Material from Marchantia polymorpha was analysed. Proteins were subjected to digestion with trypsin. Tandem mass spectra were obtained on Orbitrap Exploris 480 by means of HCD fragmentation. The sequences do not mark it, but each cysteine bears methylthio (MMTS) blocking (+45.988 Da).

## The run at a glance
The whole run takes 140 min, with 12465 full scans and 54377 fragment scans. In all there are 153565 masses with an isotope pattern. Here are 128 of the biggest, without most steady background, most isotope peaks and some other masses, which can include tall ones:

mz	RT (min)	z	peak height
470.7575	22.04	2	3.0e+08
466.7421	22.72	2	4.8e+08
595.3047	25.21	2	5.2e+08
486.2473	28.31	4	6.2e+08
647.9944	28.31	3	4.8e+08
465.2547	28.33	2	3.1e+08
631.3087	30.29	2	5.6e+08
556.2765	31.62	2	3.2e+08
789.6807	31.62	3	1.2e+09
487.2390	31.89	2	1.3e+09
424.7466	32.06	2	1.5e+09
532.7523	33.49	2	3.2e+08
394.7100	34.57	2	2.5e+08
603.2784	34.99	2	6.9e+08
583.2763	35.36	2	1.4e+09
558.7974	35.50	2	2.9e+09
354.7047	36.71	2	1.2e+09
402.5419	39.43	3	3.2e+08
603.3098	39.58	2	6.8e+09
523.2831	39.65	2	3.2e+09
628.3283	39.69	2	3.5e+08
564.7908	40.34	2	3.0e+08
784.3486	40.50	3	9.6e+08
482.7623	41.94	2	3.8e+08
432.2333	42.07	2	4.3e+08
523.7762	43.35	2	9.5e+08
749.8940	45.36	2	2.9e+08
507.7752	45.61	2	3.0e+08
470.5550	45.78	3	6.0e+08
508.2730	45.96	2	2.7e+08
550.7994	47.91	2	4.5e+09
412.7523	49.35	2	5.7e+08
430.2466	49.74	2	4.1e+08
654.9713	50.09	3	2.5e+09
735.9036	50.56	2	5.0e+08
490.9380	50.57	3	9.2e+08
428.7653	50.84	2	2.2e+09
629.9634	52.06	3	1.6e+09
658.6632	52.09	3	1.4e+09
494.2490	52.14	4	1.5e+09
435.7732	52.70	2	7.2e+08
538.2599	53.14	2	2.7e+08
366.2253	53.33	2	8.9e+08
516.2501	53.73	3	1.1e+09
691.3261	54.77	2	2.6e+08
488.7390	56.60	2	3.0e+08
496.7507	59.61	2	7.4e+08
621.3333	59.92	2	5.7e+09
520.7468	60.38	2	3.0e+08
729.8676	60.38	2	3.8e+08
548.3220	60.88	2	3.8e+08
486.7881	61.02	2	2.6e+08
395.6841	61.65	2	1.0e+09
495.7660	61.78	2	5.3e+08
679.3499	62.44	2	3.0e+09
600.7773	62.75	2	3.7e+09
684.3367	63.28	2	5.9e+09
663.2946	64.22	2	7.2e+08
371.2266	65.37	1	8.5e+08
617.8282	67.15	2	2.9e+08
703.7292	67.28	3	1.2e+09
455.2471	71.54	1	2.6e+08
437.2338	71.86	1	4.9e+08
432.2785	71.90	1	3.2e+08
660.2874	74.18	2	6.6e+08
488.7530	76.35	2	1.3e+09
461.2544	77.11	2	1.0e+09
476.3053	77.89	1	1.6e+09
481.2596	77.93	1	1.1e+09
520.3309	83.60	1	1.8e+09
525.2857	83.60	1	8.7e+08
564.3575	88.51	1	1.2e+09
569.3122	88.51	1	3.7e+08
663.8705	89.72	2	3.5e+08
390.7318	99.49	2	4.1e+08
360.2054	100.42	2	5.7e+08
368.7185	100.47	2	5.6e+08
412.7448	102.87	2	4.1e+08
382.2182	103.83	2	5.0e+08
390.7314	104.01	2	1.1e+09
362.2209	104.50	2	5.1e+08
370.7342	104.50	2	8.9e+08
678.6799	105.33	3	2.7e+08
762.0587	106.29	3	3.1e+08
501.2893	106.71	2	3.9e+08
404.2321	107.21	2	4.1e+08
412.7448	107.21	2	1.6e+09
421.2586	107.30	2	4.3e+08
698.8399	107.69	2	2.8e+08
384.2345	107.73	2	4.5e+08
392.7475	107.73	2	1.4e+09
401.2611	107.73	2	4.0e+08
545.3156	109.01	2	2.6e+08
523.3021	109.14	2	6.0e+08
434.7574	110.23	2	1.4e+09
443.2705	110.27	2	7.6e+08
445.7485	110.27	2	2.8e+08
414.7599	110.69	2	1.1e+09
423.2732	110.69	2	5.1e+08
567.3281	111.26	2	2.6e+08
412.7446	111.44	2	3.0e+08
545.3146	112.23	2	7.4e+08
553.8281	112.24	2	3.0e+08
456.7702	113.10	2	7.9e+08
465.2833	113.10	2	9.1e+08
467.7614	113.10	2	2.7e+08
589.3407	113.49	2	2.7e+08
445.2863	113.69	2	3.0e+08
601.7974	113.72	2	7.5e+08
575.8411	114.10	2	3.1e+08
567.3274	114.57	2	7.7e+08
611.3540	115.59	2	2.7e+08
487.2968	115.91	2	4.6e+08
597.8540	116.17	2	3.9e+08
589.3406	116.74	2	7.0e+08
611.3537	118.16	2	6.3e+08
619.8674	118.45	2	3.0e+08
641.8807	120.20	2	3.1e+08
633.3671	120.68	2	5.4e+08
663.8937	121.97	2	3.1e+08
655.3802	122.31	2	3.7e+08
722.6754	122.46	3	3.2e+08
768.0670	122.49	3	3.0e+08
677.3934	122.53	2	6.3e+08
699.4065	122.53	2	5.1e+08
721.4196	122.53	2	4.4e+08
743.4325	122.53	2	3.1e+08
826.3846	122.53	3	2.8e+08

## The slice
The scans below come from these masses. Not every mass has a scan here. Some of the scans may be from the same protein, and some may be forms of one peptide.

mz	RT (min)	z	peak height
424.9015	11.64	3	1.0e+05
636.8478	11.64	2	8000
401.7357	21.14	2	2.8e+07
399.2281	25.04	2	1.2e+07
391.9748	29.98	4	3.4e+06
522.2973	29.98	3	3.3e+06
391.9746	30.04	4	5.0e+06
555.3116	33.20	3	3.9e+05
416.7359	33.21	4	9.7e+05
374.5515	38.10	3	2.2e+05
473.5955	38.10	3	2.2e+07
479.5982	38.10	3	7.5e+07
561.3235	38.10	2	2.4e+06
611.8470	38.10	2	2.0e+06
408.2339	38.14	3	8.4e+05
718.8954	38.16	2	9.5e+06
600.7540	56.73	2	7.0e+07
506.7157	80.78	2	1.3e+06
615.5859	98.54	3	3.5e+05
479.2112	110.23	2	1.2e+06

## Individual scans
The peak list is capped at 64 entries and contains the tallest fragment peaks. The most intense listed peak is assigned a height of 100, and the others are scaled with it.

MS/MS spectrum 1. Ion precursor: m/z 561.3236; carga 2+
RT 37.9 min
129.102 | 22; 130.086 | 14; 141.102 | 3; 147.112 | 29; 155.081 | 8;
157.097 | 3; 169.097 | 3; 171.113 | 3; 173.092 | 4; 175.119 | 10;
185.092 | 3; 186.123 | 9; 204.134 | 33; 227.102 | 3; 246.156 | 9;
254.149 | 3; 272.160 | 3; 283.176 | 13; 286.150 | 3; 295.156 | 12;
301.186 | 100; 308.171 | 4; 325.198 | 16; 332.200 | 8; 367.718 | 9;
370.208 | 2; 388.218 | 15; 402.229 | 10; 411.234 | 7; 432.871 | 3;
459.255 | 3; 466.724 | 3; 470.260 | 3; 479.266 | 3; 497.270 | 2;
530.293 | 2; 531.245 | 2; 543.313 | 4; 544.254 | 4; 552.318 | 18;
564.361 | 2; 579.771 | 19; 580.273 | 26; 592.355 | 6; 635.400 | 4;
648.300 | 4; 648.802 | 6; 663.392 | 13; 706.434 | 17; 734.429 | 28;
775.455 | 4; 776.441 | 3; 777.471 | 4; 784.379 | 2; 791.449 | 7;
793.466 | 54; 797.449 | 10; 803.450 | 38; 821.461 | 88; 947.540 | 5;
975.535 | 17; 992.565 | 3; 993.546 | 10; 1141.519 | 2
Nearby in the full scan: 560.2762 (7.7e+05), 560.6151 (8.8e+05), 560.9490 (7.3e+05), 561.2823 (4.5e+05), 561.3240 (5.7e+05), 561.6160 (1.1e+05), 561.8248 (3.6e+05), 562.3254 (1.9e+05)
Candidates, best first: {"PARPGLAASPGK": "very high, 99%"}
Protein: C2H2-type domain-containing protein (Mp_5g10240, A0AAF6BGV3)
Peak identities: y1 (147.112); y2 (204.134); y3 (301.186); y4 (388.218); y5 (459.255); y6 (530.293); y9 (797.449); b2 (169.097); b3 (325.198); b6 (592.355); b7 (663.392); b7++ (332.200); b8 (734.429); b8++ (367.718); b9 (821.461); b9++ (411.234); b11 (975.535); y1-H2O (129.102); y1-NH3 (130.086); y2-H2O (186.123); y3-H2O (283.176); y4-H2O (370.208); b3-NH3 (308.171); b9-H2O (803.450); b9-H2O++ (402.229); a2 (141.102); a6 (564.361); a7 (635.400); a8 (706.434); a9 (793.466); a11 (947.540); prec-H2O++ (552.318); int. PG (155.081); int. SP-CO (157.097); int. GL (171.113); int. SP (185.092); int. PGLAAS (497.270)

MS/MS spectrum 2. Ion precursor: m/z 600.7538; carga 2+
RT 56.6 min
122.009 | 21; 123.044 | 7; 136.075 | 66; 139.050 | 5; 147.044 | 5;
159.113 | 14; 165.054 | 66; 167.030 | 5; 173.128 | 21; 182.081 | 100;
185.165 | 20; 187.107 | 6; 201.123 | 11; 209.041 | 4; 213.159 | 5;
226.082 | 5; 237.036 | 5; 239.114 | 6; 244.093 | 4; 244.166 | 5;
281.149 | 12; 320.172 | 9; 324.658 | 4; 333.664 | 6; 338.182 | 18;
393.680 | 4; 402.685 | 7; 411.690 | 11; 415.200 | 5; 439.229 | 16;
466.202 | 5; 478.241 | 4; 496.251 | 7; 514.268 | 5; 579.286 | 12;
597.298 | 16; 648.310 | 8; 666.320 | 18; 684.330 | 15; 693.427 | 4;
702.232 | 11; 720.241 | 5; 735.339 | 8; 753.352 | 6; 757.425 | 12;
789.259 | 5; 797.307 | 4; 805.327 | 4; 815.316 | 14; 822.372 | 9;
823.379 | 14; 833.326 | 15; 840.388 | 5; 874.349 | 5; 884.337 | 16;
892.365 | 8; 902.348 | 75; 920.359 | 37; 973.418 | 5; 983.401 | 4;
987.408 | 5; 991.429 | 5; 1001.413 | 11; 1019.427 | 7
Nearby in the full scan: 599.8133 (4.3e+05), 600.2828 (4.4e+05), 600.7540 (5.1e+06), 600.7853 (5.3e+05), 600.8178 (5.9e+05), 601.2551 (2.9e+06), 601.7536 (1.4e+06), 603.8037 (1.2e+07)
Candidates, best first: {"LSHTGTSCSVY": "very high, 99%"}
Protein: C2H2-type domain-containing protein (Mp_5g10240, A0AAF6BGV3)
Peak identities: y1 (182.081); y2 (281.149); b2 (201.123); b3 (338.182); b4 (439.229); b5 (496.251); b6 (597.298); b7 (684.330); b8 (833.326); b9 (920.359); b10 (1019.427); b3-H2O (320.172); b5-H2O (478.241); b6-H2O (579.286); b7-H2O (666.320); b7-H2O++ (333.664); b8-H2O (815.316); b9-H2O (902.348); b10-H2O (1001.413); a2 (173.128); a8 (805.327); a9 (892.365); a10 (991.429); int. SV-CO (159.113); int. SV (187.107); int. SC-CO (209.041); int. SC (237.036); int. HT (239.114); Imm-Y (136.075)

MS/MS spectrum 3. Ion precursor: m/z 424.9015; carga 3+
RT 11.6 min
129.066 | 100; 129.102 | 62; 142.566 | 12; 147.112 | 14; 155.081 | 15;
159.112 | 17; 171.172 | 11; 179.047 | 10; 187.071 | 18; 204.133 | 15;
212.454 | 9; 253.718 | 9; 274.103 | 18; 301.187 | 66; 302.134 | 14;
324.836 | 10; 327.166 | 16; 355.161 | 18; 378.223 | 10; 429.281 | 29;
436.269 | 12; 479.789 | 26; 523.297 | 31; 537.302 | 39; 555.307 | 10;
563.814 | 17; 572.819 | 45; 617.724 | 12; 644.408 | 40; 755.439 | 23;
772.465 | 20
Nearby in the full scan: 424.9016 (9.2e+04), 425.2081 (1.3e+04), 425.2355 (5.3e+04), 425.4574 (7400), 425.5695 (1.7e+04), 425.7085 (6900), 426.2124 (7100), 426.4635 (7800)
Candidates, best first: {"GAADSVQSKKPGK": "very high, 99%"}
Protein: C2H2-type domain-containing protein (Mp_5g10240, A0AAF6BGV3)
Peak identities: y1 (147.112); y2 (204.133); y3 (301.187); y4 (429.281); y6 (644.408); y7 (772.465); y8++ (436.269); y9++ (479.789); y10++ (537.302); y11++ (572.819); b2 (129.066); y1-H2O (129.102); y7-NH3 (755.439); y7-NH3++ (378.223); y11-H2O++ (563.814); int. PG (155.081); int. AD (187.071); int. ADS (274.103); int. DSV (302.134)

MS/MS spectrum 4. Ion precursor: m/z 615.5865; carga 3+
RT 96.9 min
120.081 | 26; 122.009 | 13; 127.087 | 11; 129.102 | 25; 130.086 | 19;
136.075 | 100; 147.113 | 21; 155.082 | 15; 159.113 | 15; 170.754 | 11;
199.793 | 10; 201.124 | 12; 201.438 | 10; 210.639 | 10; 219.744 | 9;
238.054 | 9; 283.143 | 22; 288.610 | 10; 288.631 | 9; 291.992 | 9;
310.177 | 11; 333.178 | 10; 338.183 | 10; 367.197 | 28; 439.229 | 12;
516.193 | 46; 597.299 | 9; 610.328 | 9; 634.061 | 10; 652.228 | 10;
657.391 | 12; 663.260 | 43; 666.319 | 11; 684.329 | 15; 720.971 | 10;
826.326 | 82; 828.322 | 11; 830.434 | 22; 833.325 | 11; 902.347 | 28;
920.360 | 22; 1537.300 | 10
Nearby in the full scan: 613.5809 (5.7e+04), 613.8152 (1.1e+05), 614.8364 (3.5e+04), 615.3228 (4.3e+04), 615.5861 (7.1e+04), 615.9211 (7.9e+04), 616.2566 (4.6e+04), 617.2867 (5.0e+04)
Relative to scan 2, the neutral mass is about 644.24 Da heavier. Recurring here: scan 2's b2, b3, b4, b6, b7, b8 and b9. Shifted by that mass: scan 2's y1 to 826.326 (y6 here).
Candidates, best first: {"LSHTGTSCSVYFCGYK": "very high, 99%"}
Protein: C2H2-type domain-containing protein (Mp_5g10240, A0AAF6BGV3)
Peak identities: y1 (147.113); y2 (310.177); y3 (367.197); y4 (516.193); y5 (663.260); y6 (826.326); b2 (201.124); b3 (338.183); b4 (439.229); b6 (597.299); b7 (684.329); b8 (833.325); b9 (920.360); y1-H2O (129.102); y1-NH3 (130.086); b7-H2O (666.319); b9-H2O (902.347); Imm-F (120.081); Imm-Y (136.075)

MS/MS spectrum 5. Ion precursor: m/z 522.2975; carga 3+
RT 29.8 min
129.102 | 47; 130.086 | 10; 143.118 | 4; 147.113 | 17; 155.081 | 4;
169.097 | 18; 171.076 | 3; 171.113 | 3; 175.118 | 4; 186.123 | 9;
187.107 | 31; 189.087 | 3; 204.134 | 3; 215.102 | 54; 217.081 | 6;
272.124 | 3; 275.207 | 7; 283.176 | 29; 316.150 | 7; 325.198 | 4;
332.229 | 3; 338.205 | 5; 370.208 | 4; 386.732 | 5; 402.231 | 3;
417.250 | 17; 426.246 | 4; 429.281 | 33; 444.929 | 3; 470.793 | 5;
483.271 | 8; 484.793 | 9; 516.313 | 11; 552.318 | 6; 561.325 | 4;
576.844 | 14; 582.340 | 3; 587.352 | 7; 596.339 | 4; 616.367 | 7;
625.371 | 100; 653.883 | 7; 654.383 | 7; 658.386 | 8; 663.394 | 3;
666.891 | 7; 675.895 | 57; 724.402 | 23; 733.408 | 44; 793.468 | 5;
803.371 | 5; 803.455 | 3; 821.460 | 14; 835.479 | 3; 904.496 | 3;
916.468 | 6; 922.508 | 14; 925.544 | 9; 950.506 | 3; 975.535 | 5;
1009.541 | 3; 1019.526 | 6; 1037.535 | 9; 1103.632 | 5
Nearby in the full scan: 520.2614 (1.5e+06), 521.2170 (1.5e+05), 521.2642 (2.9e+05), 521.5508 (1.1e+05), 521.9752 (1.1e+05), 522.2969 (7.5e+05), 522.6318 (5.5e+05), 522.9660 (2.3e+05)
Candidates, best first: {"VDTPARPGLAASPGKK": "very high, 99%"}
Protein: C2H2-type domain-containing protein (Mp_5g10240, A0AAF6BGV3)
Peak identities: y1 (147.113); y2 (275.207); y3 (332.229); y4 (429.281); y5 (516.313); y6 (587.352); y7 (658.386); y10 (925.544); y12++ (576.844); y13++ (625.371); y13+++ (417.250); y14++ (675.895); y15++ (733.408); b2 (215.102); b3 (316.150); y1-H2O (129.102); y1-NH3 (130.086); y13-H2O++ (616.367); y14-H2O++ (666.891); y15-H2O++ (724.402); a2 (187.107); int. GL-CO (143.118); int. PG (155.081); int. PA (169.097); int. GL (171.113); int. GK (186.123); int. DT-CO (189.087); int. DT (217.081); int. PGK (283.176); int. PAR (325.198); int. SPGK (370.208); int. TPAR (426.246)

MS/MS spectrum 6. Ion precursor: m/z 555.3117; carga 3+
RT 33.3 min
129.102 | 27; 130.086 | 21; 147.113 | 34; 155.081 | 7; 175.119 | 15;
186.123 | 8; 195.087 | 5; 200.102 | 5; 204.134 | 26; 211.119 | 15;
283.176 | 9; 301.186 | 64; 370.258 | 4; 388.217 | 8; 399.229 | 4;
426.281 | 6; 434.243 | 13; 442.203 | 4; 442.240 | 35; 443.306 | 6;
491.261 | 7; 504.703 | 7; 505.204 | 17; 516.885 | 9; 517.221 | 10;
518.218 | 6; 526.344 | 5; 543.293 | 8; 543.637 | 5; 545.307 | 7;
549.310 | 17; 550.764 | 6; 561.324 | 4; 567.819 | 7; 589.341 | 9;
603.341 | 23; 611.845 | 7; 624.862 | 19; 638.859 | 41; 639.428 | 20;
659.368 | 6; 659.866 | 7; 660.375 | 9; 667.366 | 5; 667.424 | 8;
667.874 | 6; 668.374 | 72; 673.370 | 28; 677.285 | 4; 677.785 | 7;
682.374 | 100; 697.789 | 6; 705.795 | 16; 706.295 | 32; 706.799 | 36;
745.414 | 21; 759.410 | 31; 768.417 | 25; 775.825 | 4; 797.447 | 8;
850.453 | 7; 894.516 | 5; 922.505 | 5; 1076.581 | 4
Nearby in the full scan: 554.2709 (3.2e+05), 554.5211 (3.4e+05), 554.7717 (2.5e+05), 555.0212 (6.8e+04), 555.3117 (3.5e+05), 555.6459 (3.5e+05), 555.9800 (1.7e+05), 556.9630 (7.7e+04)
Compared with scan 1, the neutral mass is about 542.28 Da heavier. The peaks in common include that scan's y1, y2, y3, y4 and y9. Moved by the same mass, divided by the ion's charge: scan 1's b7++ to 603.341 (b12++ here), b8++ to 638.859 (b13++ here), b9++ to 682.374 (b14++ here).
Candidates, best first: {"ARVDTPARPGLAASPGK": "very high, 99%"}
Protein: C2H2-type domain-containing protein (Mp_5g10240, A0AAF6BGV3)
Peak identities: y1 (147.113); y2 (204.134); y3 (301.186); y4 (388.217); y9 (797.447); y9++ (399.229); y12++ (561.324); y13++ (611.845); b4 (442.240); b5 (543.293); b8++ (434.243); b11++ (567.819); b12++ (603.341); b13++ (638.859); b14++ (682.374); b16++ (759.410); y1-H2O (129.102); y1-NH3 (130.086); y2-H2O (186.123); y3-H2O (283.176); b2-NH3 (211.119); b8-NH3 (850.453); b14-H2O++ (673.370); prec-H2O+++ (549.310); int. PG (155.081)

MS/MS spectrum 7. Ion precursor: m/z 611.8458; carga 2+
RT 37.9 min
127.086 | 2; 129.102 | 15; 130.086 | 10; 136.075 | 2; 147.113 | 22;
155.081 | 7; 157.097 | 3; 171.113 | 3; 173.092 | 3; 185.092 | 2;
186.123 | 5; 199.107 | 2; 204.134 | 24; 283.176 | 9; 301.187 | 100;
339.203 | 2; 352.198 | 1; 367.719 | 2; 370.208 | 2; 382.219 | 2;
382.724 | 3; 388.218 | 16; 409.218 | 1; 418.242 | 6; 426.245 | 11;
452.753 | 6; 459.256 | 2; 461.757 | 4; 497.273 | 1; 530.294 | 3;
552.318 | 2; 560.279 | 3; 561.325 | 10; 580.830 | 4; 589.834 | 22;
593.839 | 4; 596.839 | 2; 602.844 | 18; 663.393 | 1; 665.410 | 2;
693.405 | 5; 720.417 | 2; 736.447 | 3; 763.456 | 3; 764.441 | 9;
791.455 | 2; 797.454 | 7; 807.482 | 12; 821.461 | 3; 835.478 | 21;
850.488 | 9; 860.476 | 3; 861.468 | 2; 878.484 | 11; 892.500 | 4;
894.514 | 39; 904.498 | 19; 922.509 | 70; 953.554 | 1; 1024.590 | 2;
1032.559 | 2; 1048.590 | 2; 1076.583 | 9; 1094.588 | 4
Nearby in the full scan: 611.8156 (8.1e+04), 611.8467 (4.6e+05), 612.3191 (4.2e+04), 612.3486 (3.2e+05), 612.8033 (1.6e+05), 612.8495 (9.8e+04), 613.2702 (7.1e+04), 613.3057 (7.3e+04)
Compared with scan 1, this peptide measures about 101.04 Da heavier. The two peak together, so the shorter may have broken off the longer in the ion source. The peaks in common include scan 1's y1, y2, y3, y4, y5, y6 and y9. Shifted by that mass, divided by the ion's charge: scan 1's b3 to 426.245 (b4 here), b6 to 693.405 (b7 here), b7 to 764.441 (b8 here), b7++ to 382.724 (b8++ here), b8 to 835.478 (b9 here).
Candidates, best first: {"TPARPGLAASPGK": "very high, 99%"}
Protein: C2H2-type domain-containing protein (Mp_5g10240, A0AAF6BGV3)
Peak identities: y1 (147.113); y2 (204.134); y3 (301.187); y4 (388.218); y5 (459.256); y6 (530.294); y9 (797.454); y10 (953.554); y11 (1024.590); y12++ (561.325); b2 (199.107); b4 (426.245); b7 (693.405); b8 (764.441); b8++ (382.724); b9 (835.478); b9++ (418.242); b10 (922.509); b10++ (461.757); b12 (1076.583); y1-H2O (129.102); y1-NH3 (130.086); y2-H2O (186.123); y3-H2O (283.176); y4-H2O (370.208); y12-H2O++ (552.318); b4-NH3 (409.218); b10-H2O (904.498); b10-H2O++ (452.753); a2 (171.113); a7 (665.410); a8 (736.447); a9 (807.482); a10 (894.514); a12 (1048.590); prec-H2O++ (602.844); int. PG-CO (127.086); int. PG (155.081); int. SP-CO (157.097); int. SP (185.092); int. PGLA (339.203); int. ARPG (382.219); int. PGLAAS (497.273)

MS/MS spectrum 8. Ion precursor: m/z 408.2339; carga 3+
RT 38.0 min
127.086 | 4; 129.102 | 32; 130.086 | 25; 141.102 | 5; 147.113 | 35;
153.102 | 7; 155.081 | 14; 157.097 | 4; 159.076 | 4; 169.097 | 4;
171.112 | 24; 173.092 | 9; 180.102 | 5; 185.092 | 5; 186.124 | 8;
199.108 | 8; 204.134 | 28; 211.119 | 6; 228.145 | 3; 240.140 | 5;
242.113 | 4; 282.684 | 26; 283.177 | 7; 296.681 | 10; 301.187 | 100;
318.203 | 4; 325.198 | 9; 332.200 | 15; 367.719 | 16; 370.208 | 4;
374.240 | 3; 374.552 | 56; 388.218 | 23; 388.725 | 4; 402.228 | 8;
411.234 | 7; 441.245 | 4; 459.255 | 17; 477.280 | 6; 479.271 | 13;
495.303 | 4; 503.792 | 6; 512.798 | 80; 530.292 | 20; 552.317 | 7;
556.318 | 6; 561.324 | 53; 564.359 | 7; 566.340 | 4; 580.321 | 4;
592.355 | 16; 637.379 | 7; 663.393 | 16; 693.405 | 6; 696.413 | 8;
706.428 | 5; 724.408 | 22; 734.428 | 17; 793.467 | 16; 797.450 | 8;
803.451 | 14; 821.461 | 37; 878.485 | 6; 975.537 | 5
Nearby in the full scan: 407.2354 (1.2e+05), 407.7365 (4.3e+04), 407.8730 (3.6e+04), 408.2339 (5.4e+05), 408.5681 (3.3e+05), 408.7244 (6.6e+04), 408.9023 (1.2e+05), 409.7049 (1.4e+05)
The same neutral mass as scan 7, at another charge and at about the same time. Recurring here: that scan's y1, y2, y3, y4, y5, y6, y9 and y12++.
Candidates, best first: {"TPARPGLAASPGK": "very high, 99%"}
Protein: C2H2-type domain-containing protein (Mp_5g10240, A0AAF6BGV3)
Peak identities: y1 (147.113); y2 (204.134); y3 (301.187); y4 (388.218); y5 (459.255); y6 (530.292); y9 (797.450); y10++ (477.280); y11++ (512.798); y12++ (561.324); y12+++ (374.552); b2 (199.108); b6 (580.321); b7 (693.405); y1-H2O (129.102); y1-NH3 (130.086); y2-H2O (186.124); y3-H2O (283.177); y4-H2O (370.208); y5-H2O (441.245); y11-H2O++ (503.792); y12-H2O++ (552.317); a2 (171.112); prec-H2O+++ (402.228); int. PG-CO (127.086); int. PA-CO (141.102); int. PG (155.081); int. SP-CO (157.097); int. AS (159.076); int. PA (169.097); int. SP (185.092); int. AR (228.145); int. SPG (242.113); int. PAR (325.198); int. PARPG (479.271); int. PARPGL (592.355)

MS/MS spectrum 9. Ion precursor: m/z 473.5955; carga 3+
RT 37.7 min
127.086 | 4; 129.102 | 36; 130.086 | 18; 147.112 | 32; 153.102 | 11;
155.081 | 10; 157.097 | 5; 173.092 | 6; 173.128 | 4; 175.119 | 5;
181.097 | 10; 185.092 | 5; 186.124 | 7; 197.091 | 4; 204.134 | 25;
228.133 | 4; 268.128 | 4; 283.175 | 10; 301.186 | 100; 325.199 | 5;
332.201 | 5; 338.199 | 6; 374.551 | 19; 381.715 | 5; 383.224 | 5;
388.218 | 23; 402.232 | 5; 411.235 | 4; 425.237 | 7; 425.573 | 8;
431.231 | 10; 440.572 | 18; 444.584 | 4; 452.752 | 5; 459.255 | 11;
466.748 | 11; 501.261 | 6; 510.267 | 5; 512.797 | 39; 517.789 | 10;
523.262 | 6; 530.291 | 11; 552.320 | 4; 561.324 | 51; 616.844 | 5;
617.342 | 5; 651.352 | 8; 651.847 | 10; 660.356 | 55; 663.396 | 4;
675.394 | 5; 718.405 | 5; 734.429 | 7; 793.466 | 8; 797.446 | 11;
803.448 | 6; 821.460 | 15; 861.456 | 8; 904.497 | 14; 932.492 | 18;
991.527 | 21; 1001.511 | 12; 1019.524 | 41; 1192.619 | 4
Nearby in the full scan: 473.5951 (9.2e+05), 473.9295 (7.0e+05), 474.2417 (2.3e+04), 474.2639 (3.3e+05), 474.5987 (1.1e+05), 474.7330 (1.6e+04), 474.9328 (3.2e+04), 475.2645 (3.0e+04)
Compared with scan 8, the neutral mass is about 196.08 Da heavier. Shared peaks include that scan's y3, y4, y5, y6, y9, y11++, y12++ and y12+++.
Candidates, best first: {"VD[Dehydrated]TPARPGLAASPGK": "moderate, 65%", "VDT[Dehydrated]PARPGLAASPGK": "very low, 25%"}
These differ only in where the modification sits.
Protein: C2H2-type domain-containing protein (Mp_5g10240, A0AAF6BGV3)
Peak identities (first sequence): y1 (147.112); y2 (204.134); y3 (301.186); y4 (388.218); y5 (459.255); y6 (530.291); y9 (797.446); y11++ (512.797); y12++ (561.324); y12+++ (374.551); y14++ (660.356); y14+++ (440.572); b2 (197.091); y1-H2O (129.102); y1-NH3 (130.086); y2-H2O (186.124); y3-H2O (283.175); y12-H2O++ (552.320); y14-H2O++ (651.352); y14-NH3++ (651.847); int. PG-CO (127.086); int. PG (155.081); int. SP-CO (157.097); int. SP (185.092); int. PAR (325.199)

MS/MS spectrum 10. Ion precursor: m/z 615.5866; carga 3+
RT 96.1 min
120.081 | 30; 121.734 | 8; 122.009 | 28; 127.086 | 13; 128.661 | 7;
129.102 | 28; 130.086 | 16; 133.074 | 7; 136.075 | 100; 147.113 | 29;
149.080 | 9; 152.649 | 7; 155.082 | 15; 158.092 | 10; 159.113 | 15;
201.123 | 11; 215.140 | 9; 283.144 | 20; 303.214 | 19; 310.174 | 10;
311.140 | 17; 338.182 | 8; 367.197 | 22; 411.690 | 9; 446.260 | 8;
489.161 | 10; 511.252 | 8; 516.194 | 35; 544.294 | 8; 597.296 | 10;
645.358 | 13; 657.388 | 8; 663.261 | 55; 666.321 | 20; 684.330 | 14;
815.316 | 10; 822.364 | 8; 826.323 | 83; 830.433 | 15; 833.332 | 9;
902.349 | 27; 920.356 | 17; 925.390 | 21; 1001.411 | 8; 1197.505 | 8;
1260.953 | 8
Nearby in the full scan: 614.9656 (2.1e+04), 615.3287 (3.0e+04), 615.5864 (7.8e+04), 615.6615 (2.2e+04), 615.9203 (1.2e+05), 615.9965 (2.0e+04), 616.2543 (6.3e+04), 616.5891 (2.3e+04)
The same precursor as scan 4. Shared peaks include that scan's b8, b9, y1, y2, y3, y4, y5 and y6.
Candidates, best first: {"LSHTGTSCSVYFCGYK": "very high, 99%"}
Protein: C2H2-type domain-containing protein (Mp_5g10240, A0AAF6BGV3)
Peak identities: y1 (147.113); y2 (310.174); y3 (367.197); y4 (516.194); y5 (663.261); y6 (826.323); y7 (925.390); b2 (201.123); b3 (338.182); b6 (597.296); b7 (684.330); b8 (833.332); b9 (920.356); y1-H2O (129.102); y1-NH3 (130.086); b7-H2O (666.321); b8-H2O (815.316); b9-H2O (902.349); b10-H2O (1001.411); int. YF-CO (283.144); int. YF (311.140); Imm-F (120.081); Imm-Y (136.075)

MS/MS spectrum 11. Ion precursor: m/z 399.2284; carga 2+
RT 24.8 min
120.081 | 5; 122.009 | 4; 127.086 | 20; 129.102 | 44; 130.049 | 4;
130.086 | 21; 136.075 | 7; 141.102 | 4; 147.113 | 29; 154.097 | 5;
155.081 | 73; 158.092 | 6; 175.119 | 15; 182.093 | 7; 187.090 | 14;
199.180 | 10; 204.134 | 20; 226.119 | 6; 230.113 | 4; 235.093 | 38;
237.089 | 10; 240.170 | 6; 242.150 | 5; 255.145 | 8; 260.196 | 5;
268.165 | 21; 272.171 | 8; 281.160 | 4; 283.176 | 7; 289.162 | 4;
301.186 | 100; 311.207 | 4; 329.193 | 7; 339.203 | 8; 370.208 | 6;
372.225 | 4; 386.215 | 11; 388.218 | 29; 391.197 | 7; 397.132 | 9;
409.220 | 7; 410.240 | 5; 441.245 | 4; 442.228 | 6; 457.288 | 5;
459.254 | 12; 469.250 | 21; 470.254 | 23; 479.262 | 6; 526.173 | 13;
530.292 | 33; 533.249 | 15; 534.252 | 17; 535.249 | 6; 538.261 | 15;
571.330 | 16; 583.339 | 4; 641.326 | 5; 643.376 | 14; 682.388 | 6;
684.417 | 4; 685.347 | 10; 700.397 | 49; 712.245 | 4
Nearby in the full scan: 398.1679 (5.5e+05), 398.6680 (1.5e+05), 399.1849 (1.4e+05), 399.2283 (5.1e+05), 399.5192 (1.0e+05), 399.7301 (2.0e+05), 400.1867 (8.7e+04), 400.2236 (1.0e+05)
Compared with scan 1, this peptide measures about 324.19 Da lighter. The peaks in common include scan 1's y1, y2, y3, y4, y5 and y6. Shifted by that mass: that scan's b6 to 268.165 (b3 here), b7 to 339.203 (b4 here), b8 to 410.240 (b5 here).
Candidates, best first: {"PGLAASPGK": "very high, 99%"}
Protein: C2H2-type domain-containing protein (Mp_5g10240, A0AAF6BGV3)
Peak identities: y1 (147.113); y2 (204.134); y3 (301.186); y4 (388.218); y5 (459.254); y6 (530.292); y7 (643.376); y8 (700.397); b2 (155.081); b3 (268.165); b4 (339.203); b5 (410.240); y1-H2O (129.102); y1-NH3 (130.086); y3-H2O (283.176); y4-H2O (370.208); y5-H2O (441.245); y5-NH3 (442.228); y8-H2O (682.388); b6-H2O (479.262); a2 (127.086); a3 (240.170); a4 (311.207); int. AAS (230.113); int. GLA (242.150)

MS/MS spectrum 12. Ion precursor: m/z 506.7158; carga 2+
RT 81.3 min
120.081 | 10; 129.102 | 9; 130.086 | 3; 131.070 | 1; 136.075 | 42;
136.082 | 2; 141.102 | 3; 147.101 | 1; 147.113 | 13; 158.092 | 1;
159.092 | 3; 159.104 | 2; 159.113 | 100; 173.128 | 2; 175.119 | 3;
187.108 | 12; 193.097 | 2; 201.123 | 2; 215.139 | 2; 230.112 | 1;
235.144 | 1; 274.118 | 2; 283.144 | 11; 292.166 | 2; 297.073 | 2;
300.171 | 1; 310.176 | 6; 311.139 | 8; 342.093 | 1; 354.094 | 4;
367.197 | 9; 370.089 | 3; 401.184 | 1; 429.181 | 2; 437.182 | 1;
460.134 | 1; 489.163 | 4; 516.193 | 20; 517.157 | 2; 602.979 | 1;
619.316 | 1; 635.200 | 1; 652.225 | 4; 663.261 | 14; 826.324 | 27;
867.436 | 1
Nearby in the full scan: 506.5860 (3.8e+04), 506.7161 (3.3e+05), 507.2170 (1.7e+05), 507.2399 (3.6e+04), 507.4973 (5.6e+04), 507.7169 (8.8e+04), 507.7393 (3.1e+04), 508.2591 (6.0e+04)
Compared with scan 4, the neutral mass is about 832.32 Da lighter. Shared peaks include that scan's y1, y2, y3, y4, y5 and y6.
Candidates, best first: {"SVYFCGYK": "very high, 99%"}
Protein: C2H2-type domain-containing protein (Mp_5g10240, A0AAF6BGV3)
Peak identities: y1 (147.113); y2 (310.176); y3 (367.197); y4 (516.193); y5 (663.261); y6 (826.324); b2 (187.108); y1-H2O (129.102); y1-NH3 (130.086); y2-H2O (292.166); a2 (159.113); int. YF-CO (283.144); int. FC (297.073); int. YF (311.139); int. FCG (354.094); int. CGY (370.089); int. YFC (460.134); int. YFCG (517.157); Imm-F (120.081); Imm-Y (136.075)

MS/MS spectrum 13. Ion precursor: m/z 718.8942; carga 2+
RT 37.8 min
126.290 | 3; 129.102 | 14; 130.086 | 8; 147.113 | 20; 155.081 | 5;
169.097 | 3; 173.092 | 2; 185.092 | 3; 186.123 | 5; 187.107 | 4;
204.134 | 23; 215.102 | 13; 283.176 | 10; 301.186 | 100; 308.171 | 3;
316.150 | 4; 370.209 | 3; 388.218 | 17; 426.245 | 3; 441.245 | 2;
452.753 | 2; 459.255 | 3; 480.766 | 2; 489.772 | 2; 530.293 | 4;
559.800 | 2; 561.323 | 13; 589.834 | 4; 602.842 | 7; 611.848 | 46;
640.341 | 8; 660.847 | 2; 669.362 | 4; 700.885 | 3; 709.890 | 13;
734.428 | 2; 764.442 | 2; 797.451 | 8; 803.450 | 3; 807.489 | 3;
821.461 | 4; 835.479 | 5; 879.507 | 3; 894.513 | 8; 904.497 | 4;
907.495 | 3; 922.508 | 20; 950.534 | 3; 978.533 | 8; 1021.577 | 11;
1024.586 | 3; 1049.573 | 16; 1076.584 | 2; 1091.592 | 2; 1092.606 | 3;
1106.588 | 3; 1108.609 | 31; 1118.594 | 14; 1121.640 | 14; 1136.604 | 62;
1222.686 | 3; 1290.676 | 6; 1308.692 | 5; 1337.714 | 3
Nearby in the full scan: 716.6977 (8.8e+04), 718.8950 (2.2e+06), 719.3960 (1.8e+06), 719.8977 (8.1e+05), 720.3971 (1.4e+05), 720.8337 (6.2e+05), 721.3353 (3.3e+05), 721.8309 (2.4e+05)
Against scan 5, the neutral mass is about 128.10 Da lighter. Recurring here: scan 5's b2, b3 and y1. Shifted by that mass: that scan's y3 to 204.134 (y2 here), y4 to 301.186 (y3 here), y5 to 388.218 (y4 here), y6 to 459.255 (y5 here), y7 to 530.293 (y6 here).
Candidates, best first: {"VDTPARPGLAASPGK": "very high, 99%"}
Protein: C2H2-type domain-containing protein (Mp_5g10240, A0AAF6BGV3)
Peak identities: y1 (147.113); y2 (204.134); y3 (301.186); y4 (388.218); y5 (459.255); y6 (530.293); y9 (797.451); y11 (1024.586); y12 (1121.640); y12++ (561.323); y13 (1222.686); y13++ (611.848); y14 (1337.714); y14++ (669.362); b2 (215.102); b3 (316.150); b6 (640.341); b9 (907.495); b10 (978.533); b10++ (489.772); b11 (1049.573); b12 (1136.604); b14 (1290.676); y1-H2O (129.102); y1-NH3 (130.086); y2-H2O (186.123); y3-H2O (283.176); y4-H2O (370.209); y5-H2O (441.245); y13-H2O++ (602.842); y14-NH3++ (660.847); b10-H2O++ (480.766); b12-H2O (1118.594); b12-H2O++ (559.800); a2 (187.107); a9 (879.507); a10 (950.534); a11 (1021.577); a12 (1108.609); prec-H2O++ (709.890); int. PG (155.081); int. PA (169.097); int. SP (185.092); int. TPAR (426.245)

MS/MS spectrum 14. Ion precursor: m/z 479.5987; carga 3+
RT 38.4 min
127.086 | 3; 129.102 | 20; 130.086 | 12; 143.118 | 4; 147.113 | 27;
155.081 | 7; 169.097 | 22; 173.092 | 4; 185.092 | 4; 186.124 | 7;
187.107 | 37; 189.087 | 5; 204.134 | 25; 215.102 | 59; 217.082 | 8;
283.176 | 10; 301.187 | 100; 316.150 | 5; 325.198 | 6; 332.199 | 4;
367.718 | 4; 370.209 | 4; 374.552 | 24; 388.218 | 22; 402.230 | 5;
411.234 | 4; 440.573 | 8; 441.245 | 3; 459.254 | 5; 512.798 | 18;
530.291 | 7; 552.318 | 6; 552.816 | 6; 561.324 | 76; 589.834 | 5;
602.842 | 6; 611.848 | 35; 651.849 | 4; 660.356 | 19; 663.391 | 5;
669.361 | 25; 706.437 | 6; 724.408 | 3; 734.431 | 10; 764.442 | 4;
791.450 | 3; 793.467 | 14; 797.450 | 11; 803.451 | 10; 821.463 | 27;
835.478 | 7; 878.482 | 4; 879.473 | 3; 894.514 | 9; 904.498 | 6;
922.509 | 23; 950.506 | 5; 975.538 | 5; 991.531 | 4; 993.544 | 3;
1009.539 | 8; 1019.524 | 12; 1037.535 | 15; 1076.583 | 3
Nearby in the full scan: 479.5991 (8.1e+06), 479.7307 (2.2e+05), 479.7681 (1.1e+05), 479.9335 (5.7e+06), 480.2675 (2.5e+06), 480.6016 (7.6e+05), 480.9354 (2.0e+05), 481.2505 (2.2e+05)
Same neutral mass as scan 13, in a different charge state. The peaks in common include that scan's y3, y4, y5, y6, y9, y12++, y13++ and y14++.
Candidates, best first: {"VDTPARPGLAASPGK": "very high, 99%"}
Protein: C2H2-type domain-containing protein (Mp_5g10240, A0AAF6BGV3)
Peak identities: y1 (147.113); y2 (204.134); y3 (301.187); y4 (388.218); y5 (459.254); y6 (530.291); y9 (797.450); y11++ (512.798); y12++ (561.324); y12+++ (374.552); y13++ (611.848); y14++ (669.361); b2 (215.102); b3 (316.150); y1-H2O (129.102); y1-NH3 (130.086); y2-H2O (186.124); y3-H2O (283.176); y4-H2O (370.209); y5-H2O (441.245); y12-H2O++ (552.318); y12-NH3++ (552.816); y13-H2O++ (602.842); y14-H2O++ (660.356); a2 (187.107); int. PG-CO (127.086); int. PG (155.081); int. PA (169.097); int. SP (185.092); int. DT-CO (189.087); int. DT (217.082); int. PAR (325.198)

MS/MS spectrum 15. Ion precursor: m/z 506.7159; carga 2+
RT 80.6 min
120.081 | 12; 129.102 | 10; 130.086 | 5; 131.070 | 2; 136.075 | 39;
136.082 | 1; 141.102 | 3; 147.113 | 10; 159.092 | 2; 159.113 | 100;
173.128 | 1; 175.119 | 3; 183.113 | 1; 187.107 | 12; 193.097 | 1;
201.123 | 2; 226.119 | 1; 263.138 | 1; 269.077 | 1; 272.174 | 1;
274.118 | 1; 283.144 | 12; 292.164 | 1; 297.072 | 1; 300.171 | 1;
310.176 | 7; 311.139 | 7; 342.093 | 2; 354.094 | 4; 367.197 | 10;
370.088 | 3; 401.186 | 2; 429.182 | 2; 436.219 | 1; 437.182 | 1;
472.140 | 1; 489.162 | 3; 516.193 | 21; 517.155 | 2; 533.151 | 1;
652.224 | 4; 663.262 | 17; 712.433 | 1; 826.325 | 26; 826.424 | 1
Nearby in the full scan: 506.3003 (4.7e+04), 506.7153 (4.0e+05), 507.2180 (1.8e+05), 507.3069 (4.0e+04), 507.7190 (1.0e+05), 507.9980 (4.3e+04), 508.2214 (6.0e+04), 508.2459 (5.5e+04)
Same precursor as scan 12. Recurring here: scan 12's b2, y1, y2, y3, y4, y5 and y6.
Candidates, best first: {"SVYFCGYK": "very high, 99%"}
Protein: C2H2-type domain-containing protein (Mp_5g10240, A0AAF6BGV3)
Peak identities: y1 (147.113); y2 (310.176); y3 (367.197); y4 (516.193); y5 (663.262); y6 (826.325); b2 (187.107); y1-H2O (129.102); y1-NH3 (130.086); y2-H2O (292.164); a2 (159.113); int. VY (263.138); int. FC-CO (269.077); int. YF-CO (283.144); int. FC (297.072); int. YF (311.139); int. FCG (354.094); int. CGY (370.088); int. YFCG (517.155); Imm-F (120.081); Imm-Y (136.075)

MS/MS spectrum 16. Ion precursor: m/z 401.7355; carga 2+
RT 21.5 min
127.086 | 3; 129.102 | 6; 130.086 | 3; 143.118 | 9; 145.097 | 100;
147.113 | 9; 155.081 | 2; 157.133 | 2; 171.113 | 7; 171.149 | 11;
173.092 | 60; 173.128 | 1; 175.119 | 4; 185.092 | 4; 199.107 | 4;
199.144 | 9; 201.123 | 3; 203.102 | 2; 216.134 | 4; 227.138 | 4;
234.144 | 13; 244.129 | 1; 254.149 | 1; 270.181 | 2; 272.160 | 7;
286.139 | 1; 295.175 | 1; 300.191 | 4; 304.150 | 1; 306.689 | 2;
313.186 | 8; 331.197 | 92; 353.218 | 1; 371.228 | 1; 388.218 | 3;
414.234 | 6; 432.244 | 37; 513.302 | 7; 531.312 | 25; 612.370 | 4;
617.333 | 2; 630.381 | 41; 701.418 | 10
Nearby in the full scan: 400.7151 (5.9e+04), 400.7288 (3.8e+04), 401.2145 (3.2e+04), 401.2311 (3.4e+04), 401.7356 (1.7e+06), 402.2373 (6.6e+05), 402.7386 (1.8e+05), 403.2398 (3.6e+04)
Candidates, best first: {"TAVVTPSK": "very high, 99%"}
Protein: C2H2-type domain-containing protein (Mp_5g10240, A0AAF6BGV3)
Peak identities: y1 (147.113); y2 (234.144); y3 (331.197); y4 (432.244); y5 (531.312); y6 (630.381); y7 (701.418); b2 (173.092); b3 (272.160); b4 (371.228); y1-H2O (129.102); y1-NH3 (130.086); y2-H2O (216.134); y3-H2O (313.186); y4-H2O (414.234); y5-H2O (513.302); y6-H2O (612.370); y6-H2O++ (306.689); b2-H2O (155.081); b3-H2O (254.149); b4-H2O (353.218); a2 (145.097); int. AV-CO (143.118); int. AV (171.113); int. VV-CO (171.149); int. VT-CO (173.128); int. PS (185.092); int. TP (199.107); int. VV (199.144); int. VT (201.123); int. AVV (270.181); int. TPS (286.139); int. VVT (300.191)

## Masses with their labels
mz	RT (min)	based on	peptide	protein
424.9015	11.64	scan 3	GAADSVQSKKPGK	C2H2-type domain-containing protein (A0AAF6BGV3)
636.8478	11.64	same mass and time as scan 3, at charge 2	GAADSVQSKKPGK	C2H2-type domain-containing protein (A0AAF6BGV3)
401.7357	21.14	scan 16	TAVVTPSK	C2H2-type domain-containing protein (A0AAF6BGV3)
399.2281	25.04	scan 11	PGLAASPGK	C2H2-type domain-containing protein (A0AAF6BGV3)
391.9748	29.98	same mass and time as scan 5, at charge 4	VDTPARPGLAASPGKK	C2H2-type domain-containing protein (A0AAF6BGV3)
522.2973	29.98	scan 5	VDTPARPGLAASPGKK	C2H2-type domain-containing protein (A0AAF6BGV3)
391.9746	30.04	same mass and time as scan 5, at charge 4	VDTPARPGLAASPGKK	C2H2-type domain-containing protein (A0AAF6BGV3)
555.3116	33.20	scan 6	ARVDTPARPGLAASPGK	C2H2-type domain-containing protein (A0AAF6BGV3)
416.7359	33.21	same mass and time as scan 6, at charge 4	ARVDTPARPGLAASPGK	C2H2-type domain-containing protein (A0AAF6BGV3)
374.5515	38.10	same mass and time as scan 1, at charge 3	PARPGLAASPGK	C2H2-type domain-containing protein (A0AAF6BGV3)
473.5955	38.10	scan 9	VD[Dehydrated]TPARPGLAASPGK (site uncertain)	C2H2-type domain-containing protein (A0AAF6BGV3)
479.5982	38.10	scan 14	VDTPARPGLAASPGK	C2H2-type domain-containing protein (A0AAF6BGV3)
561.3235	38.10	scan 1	PARPGLAASPGK	C2H2-type domain-containing protein (A0AAF6BGV3)
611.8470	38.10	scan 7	TPARPGLAASPGK	C2H2-type domain-containing protein (A0AAF6BGV3)
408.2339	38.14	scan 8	TPARPGLAASPGK	C2H2-type domain-containing protein (A0AAF6BGV3)
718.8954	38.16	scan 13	VDTPARPGLAASPGK	C2H2-type domain-containing protein (A0AAF6BGV3)
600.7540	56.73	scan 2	LSHTGTSCSVY	C2H2-type domain-containing protein (A0AAF6BGV3)
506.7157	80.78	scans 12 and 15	SVYFCGYK	C2H2-type domain-containing protein (A0AAF6BGV3)
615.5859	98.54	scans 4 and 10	LSHTGTSCSVYFCGYK	C2H2-type domain-containing protein (A0AAF6BGV3)
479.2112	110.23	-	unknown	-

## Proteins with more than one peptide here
- Scans 1, 2, 3, 4, 5, 6, 7, 8, 9, 10, 11, 12, 13, 14, 15 and 16: 11 peptides of C2H2-type domain-containing protein (Mp_5g10240, A0AAF6BGV3). These scans cover residues 78-93, 137-149, 259-276 and 284-291 of its 381 residues.